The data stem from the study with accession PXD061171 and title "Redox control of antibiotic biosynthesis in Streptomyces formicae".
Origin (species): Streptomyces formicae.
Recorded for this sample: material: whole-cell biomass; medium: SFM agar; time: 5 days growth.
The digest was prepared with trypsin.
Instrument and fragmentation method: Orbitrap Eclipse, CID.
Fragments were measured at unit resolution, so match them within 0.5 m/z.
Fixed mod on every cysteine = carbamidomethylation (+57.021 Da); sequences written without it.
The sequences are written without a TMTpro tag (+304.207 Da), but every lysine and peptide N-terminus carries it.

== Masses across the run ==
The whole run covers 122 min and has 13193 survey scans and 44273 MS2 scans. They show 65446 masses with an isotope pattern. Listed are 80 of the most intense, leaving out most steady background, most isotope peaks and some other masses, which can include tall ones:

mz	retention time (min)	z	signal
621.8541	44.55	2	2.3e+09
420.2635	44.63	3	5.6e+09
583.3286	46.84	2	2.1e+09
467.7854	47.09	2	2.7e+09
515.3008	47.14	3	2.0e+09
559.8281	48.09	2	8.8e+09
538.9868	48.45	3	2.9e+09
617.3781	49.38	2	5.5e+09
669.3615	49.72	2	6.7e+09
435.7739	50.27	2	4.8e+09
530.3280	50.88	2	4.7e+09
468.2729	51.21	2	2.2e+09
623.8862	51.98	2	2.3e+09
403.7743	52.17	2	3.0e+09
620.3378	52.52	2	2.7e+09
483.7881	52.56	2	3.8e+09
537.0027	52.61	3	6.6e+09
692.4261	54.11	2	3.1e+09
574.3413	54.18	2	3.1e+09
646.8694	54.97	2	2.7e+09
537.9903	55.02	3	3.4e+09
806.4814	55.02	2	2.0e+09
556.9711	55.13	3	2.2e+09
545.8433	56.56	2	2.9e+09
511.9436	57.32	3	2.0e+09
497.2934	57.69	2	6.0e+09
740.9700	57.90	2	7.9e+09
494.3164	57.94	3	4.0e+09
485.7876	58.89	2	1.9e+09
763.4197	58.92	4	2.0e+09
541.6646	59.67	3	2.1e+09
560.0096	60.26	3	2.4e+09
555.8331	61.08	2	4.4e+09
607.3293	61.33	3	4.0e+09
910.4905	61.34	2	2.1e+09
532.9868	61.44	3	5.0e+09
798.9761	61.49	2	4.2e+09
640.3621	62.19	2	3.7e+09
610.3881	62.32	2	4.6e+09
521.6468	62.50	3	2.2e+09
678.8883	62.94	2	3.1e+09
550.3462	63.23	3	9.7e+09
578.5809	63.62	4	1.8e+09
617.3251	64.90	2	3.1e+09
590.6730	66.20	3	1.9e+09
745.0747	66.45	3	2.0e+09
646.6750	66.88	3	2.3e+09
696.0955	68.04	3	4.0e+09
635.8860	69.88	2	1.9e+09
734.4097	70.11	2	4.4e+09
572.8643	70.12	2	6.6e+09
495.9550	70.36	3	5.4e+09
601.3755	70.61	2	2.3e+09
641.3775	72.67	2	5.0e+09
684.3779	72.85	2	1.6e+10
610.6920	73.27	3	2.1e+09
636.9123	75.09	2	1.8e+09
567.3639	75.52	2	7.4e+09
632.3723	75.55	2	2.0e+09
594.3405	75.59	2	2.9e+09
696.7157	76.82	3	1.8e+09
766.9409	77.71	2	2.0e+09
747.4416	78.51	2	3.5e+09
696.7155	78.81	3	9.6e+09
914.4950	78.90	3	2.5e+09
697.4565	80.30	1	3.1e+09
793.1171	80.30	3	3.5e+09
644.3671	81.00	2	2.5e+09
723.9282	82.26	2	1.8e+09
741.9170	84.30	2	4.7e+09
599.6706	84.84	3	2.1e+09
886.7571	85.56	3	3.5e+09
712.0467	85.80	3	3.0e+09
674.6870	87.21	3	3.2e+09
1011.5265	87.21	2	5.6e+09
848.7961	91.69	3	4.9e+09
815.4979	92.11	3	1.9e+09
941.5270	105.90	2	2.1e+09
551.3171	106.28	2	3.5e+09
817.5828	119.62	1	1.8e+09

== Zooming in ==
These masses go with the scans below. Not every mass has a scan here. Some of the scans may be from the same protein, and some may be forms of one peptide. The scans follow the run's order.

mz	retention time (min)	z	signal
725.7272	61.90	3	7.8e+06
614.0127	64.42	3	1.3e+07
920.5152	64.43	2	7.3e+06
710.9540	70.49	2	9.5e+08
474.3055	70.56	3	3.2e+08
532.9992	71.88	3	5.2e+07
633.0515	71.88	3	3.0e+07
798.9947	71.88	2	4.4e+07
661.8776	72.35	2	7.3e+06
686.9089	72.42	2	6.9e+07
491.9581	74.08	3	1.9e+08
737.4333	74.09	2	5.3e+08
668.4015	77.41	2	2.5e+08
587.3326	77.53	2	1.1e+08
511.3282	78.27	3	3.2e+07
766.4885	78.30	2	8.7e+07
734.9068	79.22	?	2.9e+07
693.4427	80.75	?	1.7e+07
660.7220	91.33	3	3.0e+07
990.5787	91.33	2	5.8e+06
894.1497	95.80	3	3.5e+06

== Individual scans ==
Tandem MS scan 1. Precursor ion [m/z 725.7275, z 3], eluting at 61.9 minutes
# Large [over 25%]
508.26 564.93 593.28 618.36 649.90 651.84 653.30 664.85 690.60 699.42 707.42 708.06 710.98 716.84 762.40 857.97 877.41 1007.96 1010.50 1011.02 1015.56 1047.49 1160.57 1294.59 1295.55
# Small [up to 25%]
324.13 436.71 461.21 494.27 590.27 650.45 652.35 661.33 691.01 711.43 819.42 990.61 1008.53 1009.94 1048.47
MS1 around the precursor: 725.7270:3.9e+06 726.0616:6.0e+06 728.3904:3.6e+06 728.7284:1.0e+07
Ranking:
  RADATPVIGLDTAENATR (confidence 99%)
From: Methyltransferase type 12 (KY5_0307, A0A291Q1E9)
Peak annotations: {"324.13": "b3²⁺", "461.21": "y4", "508.26": "b7²⁺", "564.93": "b8²⁺", "590.27": "y5", "593.28": "b9²⁺", "649.90": "b10²⁺", "661.33": "y6", "707.42": "b11²⁺", "762.40": "y7", "819.42": "b5", "857.97": "y17²⁺ or b14²⁺", "877.41": "y8", "990.61": "y9", "1015.56": "b7", "1047.49": "y10", "1048.47": "y10 M+1", "1160.57": "y11"}

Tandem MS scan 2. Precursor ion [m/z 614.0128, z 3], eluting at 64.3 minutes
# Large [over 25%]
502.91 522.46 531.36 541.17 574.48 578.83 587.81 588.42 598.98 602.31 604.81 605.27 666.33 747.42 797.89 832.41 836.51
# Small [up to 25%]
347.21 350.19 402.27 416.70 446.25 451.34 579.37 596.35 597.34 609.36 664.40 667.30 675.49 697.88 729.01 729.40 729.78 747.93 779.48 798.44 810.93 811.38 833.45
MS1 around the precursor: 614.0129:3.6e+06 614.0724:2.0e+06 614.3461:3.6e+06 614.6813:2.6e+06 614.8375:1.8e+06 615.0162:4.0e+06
Ranking:
  AVVTGANSGIGYVTAR (confidence 99%)
From: Putative oxidoreductase/Short-chain dehydrogenase (KY5_2549, A0A291Q7U7)
Peak annotations: {"347.21": "y3", "446.25": "y4", "502.91": "b8²⁺", "522.46": "b9-H2O²⁺", "531.36": "b9²⁺", "574.48": "b3 or y12-H2O²⁺", "578.83": "b10-H2O²⁺", "587.81": "b10²⁺", "609.36": "y5", "666.33": "y6", "667.30": "y6 M+1", "675.49": "b4", "697.88": "b12²⁺", "747.42": "b13²⁺", "779.48": "y7", "797.89": "b14²⁺", "836.51": "y8"}

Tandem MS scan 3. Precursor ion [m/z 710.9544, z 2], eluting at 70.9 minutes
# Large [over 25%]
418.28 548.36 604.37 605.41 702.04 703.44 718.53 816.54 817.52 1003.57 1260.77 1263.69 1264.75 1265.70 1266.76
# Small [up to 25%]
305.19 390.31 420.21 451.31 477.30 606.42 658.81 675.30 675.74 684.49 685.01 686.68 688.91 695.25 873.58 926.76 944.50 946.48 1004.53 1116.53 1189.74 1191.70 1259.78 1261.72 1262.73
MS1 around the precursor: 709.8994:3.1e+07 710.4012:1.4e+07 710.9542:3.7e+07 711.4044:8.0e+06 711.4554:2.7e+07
Ranking:
  IGEVIGPK (confidence 99%)
From: Polyribonucleotide nucleotidyltransferase (pnp, A0A291QHG1)
Peak annotations: {"390.31": "a1", "418.28": "b1", "451.31": "y1", "548.36": "y2", "604.37": "b3", "605.41": "y3", "606.42": "y3 M+1", "702.04": "precursor-H2O²⁺", "703.44": "b4", "718.53": "y4", "816.54": "b5", "817.52": "y5", "873.58": "b6", "946.48": "y6", "1003.57": "y7", "1004.53": "y7 M+1"}

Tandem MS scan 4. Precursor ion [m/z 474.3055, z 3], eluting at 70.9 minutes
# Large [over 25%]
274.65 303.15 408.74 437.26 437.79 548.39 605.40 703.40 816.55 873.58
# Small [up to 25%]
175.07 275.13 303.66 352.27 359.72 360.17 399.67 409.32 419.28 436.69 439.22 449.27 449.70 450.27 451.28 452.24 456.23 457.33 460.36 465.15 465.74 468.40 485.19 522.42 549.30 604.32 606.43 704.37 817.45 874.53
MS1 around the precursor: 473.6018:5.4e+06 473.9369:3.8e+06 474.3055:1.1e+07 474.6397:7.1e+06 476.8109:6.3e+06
The same neutral mass as scan 3, in a different charge state and at about the same time. The peaks in common include that scan's b3, b4, b5, b6, y1, y2 and y3.
Ranking:
  IGEVIGPK (confidence 99%)
From: Polyribonucleotide nucleotidyltransferase (pnp, A0A291QHG1)
Peak annotations: {"274.65": "y2²⁺", "303.66": "y3²⁺", "352.27": "b4²⁺", "359.72": "y4²⁺", "399.67": "b5-H2O²⁺", "408.74": "b5²⁺", "437.26": "b6²⁺", "451.28": "y1", "452.24": "y1 M+1", "457.33": "b2-H2O", "468.40": "precursor-H2O³⁺", "548.39": "y2", "549.30": "y2 M+1", "604.32": "b3", "605.40": "y3", "606.43": "y3 M+1", "703.40": "b4", "704.37": "b4 M+1", "816.55": "b5", "873.58": "b6", "874.53": "b6 M+1"}

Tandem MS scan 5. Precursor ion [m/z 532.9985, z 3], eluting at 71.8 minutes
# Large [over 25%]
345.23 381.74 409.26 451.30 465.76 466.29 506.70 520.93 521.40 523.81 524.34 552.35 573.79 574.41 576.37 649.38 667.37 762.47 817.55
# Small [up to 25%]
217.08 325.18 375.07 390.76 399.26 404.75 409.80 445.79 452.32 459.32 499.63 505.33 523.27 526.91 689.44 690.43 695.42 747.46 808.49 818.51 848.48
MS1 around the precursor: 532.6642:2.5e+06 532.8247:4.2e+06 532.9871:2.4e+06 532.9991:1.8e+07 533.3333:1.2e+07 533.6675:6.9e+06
Ranking:
  VTALQLDTK (confidence 99%)
From: Polyribonucleotide nucleotidyltransferase (pnp, A0A291QHG1)
Peak annotations: {"345.23": "b4²⁺", "390.76": "y4²⁺", "409.26": "b5²⁺", "445.79": "y5-H2O²⁺", "451.30": "y1", "452.32": "y1 M+1", "465.76": "b6²⁺", "505.33": "b2", "523.81": "b7²⁺", "552.35": "y2", "573.79": "b8²⁺", "576.37": "b3", "667.37": "y3", "689.44": "b4", "817.55": "b5", "818.51": "b5 M+1"}

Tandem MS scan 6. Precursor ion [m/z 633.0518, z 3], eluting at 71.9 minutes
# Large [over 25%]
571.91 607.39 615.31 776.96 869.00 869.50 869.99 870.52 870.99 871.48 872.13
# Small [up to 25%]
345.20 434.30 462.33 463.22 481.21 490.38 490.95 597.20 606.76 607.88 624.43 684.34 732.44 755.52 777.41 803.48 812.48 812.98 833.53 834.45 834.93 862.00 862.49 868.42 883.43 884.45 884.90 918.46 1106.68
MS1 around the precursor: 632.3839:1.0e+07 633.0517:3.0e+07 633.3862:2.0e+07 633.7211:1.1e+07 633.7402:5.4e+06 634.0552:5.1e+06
Ranking:
  EKLYAPLEAVR (confidence 99%)
From: Large ribosomal subunit protein uL1 (rplA, A0A291QDL4)
Peak annotations: {"345.20": "y3", "434.30": "b1", "490.38": "b3²⁺", "571.91": "b4²⁺", "607.39": "b5²⁺", "684.34": "y6", "732.44": "y10²⁺", "755.52": "y7", "776.96": "b8²⁺", "803.48": "b9-H2O²⁺", "812.48": "b9²⁺", "862.00": "b10²⁺", "918.46": "y8"}

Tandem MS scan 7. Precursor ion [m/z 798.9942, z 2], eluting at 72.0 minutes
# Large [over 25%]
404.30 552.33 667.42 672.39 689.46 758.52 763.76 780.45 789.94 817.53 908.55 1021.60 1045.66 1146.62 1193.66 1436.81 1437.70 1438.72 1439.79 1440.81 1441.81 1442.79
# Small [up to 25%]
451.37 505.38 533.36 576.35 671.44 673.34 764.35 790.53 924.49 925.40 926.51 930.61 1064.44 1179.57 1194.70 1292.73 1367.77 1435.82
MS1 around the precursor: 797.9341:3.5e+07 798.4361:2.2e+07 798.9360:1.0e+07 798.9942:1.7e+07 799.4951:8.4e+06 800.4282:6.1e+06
The same neutral mass as scan 5, at another charge and at about the same time. Recurring here: that scan's b2, b3, b4, b5, y1, y2 and y3.
Ranking:
  VTALQLDTK (confidence 99%)
From: Polyribonucleotide nucleotidyltransferase (pnp, A0A291QHG1)
Peak annotations: {"404.30": "b1", "451.37": "y1", "505.38": "b2", "552.33": "y2", "576.35": "b3", "667.42": "y3", "671.44": "b4-H2O", "689.46": "b4", "780.45": "y4", "789.94": "precursor-H2O²⁺", "817.53": "b5", "908.55": "y5", "930.61": "b6", "1021.60": "y6", "1045.66": "b7", "1146.62": "b8", "1193.66": "y8", "1194.70": "y8 M+1"}

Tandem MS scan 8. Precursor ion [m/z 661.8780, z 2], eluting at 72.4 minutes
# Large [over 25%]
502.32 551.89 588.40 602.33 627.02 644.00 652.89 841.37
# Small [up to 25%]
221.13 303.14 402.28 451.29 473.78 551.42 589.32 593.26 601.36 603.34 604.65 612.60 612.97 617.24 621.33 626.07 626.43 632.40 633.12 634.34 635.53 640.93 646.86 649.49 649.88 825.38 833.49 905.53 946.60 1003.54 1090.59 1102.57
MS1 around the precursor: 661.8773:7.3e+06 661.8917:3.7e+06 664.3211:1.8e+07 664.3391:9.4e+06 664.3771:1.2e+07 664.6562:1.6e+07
Ranking:
  GETQILGVTT (confidence 90%)
From: Polyribonucleotide nucleotidyltransferase (pnp, A0A291QHG1)
Peak annotations: {"221.13": "y2", "303.14": "y3-NH3", "652.89": "precursor-H2O²⁺", "833.49": "b5", "946.60": "b6", "1003.54": "b7", "1102.57": "b8"}

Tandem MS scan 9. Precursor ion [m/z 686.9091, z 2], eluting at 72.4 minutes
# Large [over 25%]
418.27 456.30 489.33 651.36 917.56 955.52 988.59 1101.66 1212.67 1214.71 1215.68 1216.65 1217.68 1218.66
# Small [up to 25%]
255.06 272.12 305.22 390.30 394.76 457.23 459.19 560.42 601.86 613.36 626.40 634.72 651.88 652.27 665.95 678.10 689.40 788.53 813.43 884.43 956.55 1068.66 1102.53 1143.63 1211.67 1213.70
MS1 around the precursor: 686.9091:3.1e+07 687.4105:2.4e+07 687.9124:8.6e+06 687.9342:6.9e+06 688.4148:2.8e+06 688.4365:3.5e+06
Ranking:
  LAAEVEAIPR (confidence 99%)
From: Polyribonucleotide nucleotidyltransferase (pnp, A0A291QHG1)
Peak annotations: {"255.06": "y2-NH3", "272.12": "y2", "390.30": "a1", "418.27": "b1", "456.30": "y4", "457.23": "y4 M+1", "489.33": "b2", "560.42": "b3", "678.10": "precursor-H2O²⁺", "689.40": "b4", "788.53": "b5", "813.43": "y7", "884.43": "y8", "917.56": "b6", "955.52": "y9", "956.55": "y9 M+1", "988.59": "b7", "1101.66": "b8", "1102.53": "b8 M+1"}

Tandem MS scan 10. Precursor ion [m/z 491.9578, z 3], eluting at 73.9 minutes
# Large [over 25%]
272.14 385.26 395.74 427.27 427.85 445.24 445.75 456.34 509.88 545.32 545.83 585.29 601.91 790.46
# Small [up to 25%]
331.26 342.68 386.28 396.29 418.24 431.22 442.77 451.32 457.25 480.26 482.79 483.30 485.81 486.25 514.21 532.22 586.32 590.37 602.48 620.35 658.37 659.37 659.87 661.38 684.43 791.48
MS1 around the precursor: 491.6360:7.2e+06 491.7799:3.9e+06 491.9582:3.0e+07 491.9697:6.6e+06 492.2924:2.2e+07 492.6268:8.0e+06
Relative to scan 9, the neutral mass is about 101.05 Da heavier. The peaks in common include scan 9's y2 and y4. Shifted by that mass: that scan's b2 to 590.37 (b3 here), b3 to 661.38 (b4 here), b4 to 790.46 (b5 here).
Ranking:
  TLAAEVEAIPR (confidence 99%)
From: Polyribonucleotide nucleotidyltransferase (pnp, A0A291QHG1)
Peak annotations: {"272.14": "y2", "331.26": "b4²⁺", "342.68": "y6²⁺", "385.26": "y3", "386.28": "y3 M+1", "395.74": "b5²⁺", "442.77": "y8²⁺", "445.24": "b6²⁺", "456.34": "y4", "457.25": "y4 M+1", "486.25": "precursor-H2O³⁺", "509.88": "b7²⁺", "545.32": "b8²⁺", "585.29": "y5", "586.32": "y5 M+1", "590.37": "b3", "601.91": "b9²⁺", "661.38": "b4", "684.43": "y6", "790.46": "b5", "791.48": "b5 M+1"}

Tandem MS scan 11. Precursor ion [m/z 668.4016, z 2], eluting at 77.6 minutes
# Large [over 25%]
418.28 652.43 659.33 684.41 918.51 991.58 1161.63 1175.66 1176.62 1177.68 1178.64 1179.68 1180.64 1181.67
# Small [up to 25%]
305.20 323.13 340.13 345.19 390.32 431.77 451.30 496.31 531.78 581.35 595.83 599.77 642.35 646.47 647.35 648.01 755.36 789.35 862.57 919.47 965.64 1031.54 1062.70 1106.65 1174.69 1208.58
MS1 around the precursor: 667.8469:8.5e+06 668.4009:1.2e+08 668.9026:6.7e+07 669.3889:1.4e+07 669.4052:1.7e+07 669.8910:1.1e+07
Against scan 6, the neutral mass is about 561.34 Da lighter. The peaks in common include scan 6's y3, y6, y7 and y8.
Ranking:
  LYAPLEAVR (confidence 99%)
From: Large ribosomal subunit protein uL1 (rplA, A0A291QDL4)
Peak annotations: {"345.19": "y3", "390.32": "a1", "418.28": "b1", "581.35": "b2", "652.43": "b3", "659.33": "precursor-H2O²⁺", "684.41": "y6", "755.36": "y7", "862.57": "b5", "918.51": "y8", "919.47": "y8 M+1", "991.58": "b6", "1062.70": "b7", "1161.63": "b8"}

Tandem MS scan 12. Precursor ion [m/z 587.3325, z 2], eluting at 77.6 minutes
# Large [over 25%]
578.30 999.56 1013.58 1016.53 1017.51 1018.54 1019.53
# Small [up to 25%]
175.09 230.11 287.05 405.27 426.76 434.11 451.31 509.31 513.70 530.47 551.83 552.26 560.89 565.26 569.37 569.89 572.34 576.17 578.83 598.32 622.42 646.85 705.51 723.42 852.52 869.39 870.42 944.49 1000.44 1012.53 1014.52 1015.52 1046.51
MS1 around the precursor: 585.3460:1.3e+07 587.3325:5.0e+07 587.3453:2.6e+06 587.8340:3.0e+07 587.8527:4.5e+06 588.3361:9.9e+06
Ranking:
  VFATFER (confidence 75%)
From: HAD family hydrolase (J4032_02900, A0ABY3WFX0), if the peptide is right
Peak annotations: {"175.09": "y1", "287.05": "y2-NH3", "434.11": "y3-NH3", "451.31": "y3", "552.26": "y4", "578.30": "precursor-H2O²⁺", "622.42": "b3", "705.51": "b4-H2O", "723.42": "b4", "852.52": "b5-H2O", "870.42": "b5", "999.56": "b6", "1000.44": "b6 M+1"}

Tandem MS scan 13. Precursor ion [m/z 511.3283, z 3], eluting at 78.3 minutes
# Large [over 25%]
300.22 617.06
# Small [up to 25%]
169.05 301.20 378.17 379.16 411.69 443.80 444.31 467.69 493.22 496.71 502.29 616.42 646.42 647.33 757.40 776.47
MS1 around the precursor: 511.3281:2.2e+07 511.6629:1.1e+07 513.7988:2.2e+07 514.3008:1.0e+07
Ranking:
  VELPGKPAL (confidence 90%)
From: UDP-N-acetylglucosamine 1-carboxyvinyltransferase (murA, A0A291Q9L6)
Peak annotations: {"300.22": "y3", "443.80": "y6²⁺", "617.06": "b6²⁺", "646.42": "b3", "647.33": "b3 M+1"}

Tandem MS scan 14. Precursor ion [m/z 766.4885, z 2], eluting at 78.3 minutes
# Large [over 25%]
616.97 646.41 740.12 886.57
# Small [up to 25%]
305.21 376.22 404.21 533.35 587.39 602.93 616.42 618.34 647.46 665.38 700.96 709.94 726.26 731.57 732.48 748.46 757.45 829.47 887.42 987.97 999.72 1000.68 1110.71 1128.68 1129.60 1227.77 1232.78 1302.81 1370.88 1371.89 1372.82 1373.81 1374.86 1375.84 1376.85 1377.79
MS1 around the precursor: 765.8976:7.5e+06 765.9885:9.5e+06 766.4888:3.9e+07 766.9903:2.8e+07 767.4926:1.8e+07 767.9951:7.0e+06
Ranking:
  VELPGKPAL (confidence 99%)
From: UDP-N-acetylglucosamine 1-carboxyvinyltransferase (murA, A0A291Q9L6)
Peak annotations: {"376.22": "a1", "404.21": "b1", "533.35": "b2", "616.97": "b6²⁺", "618.34": "a3", "646.41": "b3", "647.46": "b3 M+1", "665.38": "b7²⁺", "700.96": "b8²⁺", "757.45": "precursor-H2O²⁺", "886.57": "y6", "887.42": "y6 M+1", "999.72": "y7", "1000.68": "y7 M+1", "1110.71": "y8-H2O", "1128.68": "y8", "1129.60": "y8 M+1", "1232.78": "b6"}

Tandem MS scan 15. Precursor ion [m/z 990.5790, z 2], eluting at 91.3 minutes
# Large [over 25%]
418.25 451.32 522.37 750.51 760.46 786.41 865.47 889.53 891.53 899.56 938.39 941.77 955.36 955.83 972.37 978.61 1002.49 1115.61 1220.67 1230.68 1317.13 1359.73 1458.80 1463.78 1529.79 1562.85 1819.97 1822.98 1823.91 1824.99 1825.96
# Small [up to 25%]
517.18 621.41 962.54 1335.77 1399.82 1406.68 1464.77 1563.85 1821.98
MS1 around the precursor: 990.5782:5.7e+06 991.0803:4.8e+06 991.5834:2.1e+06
Ranking:
  IVGADELIDEVAK (confidence 99%)
From: Large ribosomal subunit protein uL1 (rplA, A0A291QDL4)
Peak annotations: {"418.25": "b1", "451.32": "y1", "517.18": "b2", "522.37": "y2", "621.41": "y3", "750.51": "y4", "760.46": "b5", "865.47": "y5", "889.53": "b6", "978.61": "y6", "1002.49": "b7", "1115.61": "b8", "1220.67": "y8", "1230.68": "b9", "1335.77": "y9", "1359.73": "b10", "1406.68": "y10", "1458.80": "b11", "1463.78": "y11", "1464.77": "y11 M+1", "1529.79": "b12", "1562.85": "y12", "1563.85": "y12 M+1"}

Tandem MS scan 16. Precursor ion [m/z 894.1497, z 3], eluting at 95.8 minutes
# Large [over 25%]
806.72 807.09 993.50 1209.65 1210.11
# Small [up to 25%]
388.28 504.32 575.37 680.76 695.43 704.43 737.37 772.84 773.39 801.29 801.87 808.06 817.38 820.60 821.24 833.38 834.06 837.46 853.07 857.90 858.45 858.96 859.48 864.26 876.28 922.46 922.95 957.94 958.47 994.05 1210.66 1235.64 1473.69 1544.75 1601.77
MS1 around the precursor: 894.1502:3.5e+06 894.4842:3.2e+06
Ranking:
  DGAEAPTEEVVAAGLEAAKPF (confidence 90%)
From: Polyribonucleotide nucleotidyltransferase (pnp, A0A291QHG1)
Peak annotations: {"695.43": "y3", "737.37": "b12²⁺", "772.84": "b13²⁺", "801.29": "b14²⁺", "817.38": "a6", "820.60": "y5-NH3", "837.46": "y5", "857.90": "b15²⁺", "922.46": "b16²⁺", "957.94": "b17²⁺", "993.50": "b18²⁺ or y17-H2O²⁺", "1209.65": "b19²⁺", "1473.69": "b12", "1544.75": "b13", "1601.77": "b14"}

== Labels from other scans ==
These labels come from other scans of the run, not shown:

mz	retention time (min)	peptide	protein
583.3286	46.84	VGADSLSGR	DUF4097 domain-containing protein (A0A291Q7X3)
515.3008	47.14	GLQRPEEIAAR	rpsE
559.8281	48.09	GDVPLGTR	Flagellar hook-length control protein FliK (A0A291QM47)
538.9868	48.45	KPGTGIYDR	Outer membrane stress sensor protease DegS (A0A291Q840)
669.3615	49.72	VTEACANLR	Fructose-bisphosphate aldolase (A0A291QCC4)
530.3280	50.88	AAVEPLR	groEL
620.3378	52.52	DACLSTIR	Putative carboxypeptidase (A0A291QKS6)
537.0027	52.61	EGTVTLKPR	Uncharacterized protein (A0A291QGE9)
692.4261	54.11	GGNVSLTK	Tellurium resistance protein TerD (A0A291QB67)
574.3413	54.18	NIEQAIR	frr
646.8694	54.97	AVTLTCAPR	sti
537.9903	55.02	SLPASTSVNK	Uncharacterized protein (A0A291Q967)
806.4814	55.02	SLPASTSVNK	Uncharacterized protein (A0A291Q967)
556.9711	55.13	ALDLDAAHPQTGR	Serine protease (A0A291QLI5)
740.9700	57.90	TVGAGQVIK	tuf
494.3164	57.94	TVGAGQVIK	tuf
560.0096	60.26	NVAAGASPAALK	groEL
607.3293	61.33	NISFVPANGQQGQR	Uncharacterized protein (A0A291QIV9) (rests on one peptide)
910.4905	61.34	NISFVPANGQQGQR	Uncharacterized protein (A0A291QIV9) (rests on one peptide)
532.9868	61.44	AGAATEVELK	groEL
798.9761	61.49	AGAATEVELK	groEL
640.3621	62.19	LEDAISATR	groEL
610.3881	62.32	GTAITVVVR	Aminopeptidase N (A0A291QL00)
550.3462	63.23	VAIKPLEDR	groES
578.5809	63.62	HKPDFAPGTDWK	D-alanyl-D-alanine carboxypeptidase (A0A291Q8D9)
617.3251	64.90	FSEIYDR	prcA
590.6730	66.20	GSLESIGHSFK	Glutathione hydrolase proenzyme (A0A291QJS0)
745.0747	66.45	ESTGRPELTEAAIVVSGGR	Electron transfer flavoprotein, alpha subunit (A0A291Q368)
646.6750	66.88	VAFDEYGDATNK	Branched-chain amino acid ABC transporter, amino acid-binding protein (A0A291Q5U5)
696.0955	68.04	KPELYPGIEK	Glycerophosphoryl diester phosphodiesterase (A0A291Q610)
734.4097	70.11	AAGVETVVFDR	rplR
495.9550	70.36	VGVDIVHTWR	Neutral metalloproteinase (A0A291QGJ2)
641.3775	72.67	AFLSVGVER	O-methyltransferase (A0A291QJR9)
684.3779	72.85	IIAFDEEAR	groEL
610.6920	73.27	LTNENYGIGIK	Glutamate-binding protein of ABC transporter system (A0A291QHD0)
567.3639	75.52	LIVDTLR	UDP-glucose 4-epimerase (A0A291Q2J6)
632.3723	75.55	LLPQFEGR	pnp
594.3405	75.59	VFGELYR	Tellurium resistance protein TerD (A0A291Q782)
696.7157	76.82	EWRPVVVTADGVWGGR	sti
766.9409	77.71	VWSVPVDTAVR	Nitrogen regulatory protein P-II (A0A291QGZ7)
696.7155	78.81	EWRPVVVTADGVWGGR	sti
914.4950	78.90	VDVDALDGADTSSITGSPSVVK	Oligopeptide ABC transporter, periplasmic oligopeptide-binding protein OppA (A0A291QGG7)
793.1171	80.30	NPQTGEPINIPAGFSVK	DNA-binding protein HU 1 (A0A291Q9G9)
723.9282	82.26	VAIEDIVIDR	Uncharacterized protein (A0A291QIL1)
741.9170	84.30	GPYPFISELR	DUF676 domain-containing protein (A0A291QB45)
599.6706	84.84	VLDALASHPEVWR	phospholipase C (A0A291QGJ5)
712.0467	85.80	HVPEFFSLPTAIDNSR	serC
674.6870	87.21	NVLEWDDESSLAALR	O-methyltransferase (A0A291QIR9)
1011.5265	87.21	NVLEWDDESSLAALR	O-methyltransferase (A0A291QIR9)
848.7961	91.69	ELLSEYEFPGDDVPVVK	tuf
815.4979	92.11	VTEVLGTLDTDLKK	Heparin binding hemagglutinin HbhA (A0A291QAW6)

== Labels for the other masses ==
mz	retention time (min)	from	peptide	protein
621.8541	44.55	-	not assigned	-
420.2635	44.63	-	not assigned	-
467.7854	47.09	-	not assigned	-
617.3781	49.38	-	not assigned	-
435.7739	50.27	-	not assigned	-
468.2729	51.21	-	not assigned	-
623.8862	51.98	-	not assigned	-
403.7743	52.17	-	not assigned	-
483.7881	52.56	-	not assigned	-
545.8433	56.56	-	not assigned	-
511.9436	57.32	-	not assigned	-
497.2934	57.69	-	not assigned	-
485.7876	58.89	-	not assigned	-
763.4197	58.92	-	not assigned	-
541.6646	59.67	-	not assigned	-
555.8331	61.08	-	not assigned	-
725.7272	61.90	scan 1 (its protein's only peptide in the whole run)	RADATPVIGLDTAENATR	Methyltransferase type 12 (A0A291Q1E9) (rests on one peptide)
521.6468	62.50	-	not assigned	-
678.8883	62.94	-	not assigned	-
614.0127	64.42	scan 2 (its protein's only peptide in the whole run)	AVVTGANSGIGYVTAR	Putative oxidoreductase/Short-chain dehydrogenase (A0A291Q7U7) (rests on one peptide)
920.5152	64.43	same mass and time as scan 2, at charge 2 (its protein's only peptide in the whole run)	AVVTGANSGIGYVTAR	Putative oxidoreductase/Short-chain dehydrogenase (A0A291Q7U7) (rests on one peptide)
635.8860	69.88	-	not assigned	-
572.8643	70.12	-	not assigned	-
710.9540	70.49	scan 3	IGEVIGPK	pnp
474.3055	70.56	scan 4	IGEVIGPK	pnp
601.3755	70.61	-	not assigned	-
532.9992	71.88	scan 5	VTALQLDTK	pnp
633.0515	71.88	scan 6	EKLYAPLEAVR	rplA
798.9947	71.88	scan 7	VTALQLDTK	pnp
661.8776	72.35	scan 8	GETQILGVTT	pnp
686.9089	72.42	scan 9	LAAEVEAIPR	pnp
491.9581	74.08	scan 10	TLAAEVEAIPR	pnp
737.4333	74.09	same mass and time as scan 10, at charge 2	TLAAEVEAIPR	pnp
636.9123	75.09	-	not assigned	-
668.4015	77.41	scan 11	LYAPLEAVR	rplA
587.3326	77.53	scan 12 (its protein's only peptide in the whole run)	VFATFER (uncertain)	HAD family hydrolase (A0ABY3WFX0), if the peptide is right (rests on one peptide)
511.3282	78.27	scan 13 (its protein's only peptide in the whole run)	VELPGKPAL	murA (rests on one peptide)
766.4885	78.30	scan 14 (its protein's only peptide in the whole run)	VELPGKPAL	murA (rests on one peptide)
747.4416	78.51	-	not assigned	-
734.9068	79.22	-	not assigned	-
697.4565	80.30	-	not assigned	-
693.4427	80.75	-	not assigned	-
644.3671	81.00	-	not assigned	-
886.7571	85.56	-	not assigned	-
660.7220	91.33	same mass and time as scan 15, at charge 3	IVGADELIDEVAK	rplA
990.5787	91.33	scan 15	IVGADELIDEVAK	rplA
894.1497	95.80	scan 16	DGAEAPTEEVVAAGLEAAKPF	pnp
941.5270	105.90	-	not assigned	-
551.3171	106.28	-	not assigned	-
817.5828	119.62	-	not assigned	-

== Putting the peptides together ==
- Scans 3, 4, 5, 7, 8, 9, 10 and 16: 6 peptides of Polyribonucleotide nucleotidyltransferase (pnp, A0A291QHG1). These scans cover residues 215-235, 350-360, 370-379, 530-538 and 592-599 of its 738 residues.
- Scans 6, 11 and 15: 3 peptides of Large ribosomal subunit protein uL1 (rplA, A0A291QDL4). These scans cover residues 17-27 and 93-105 of its 240 residues.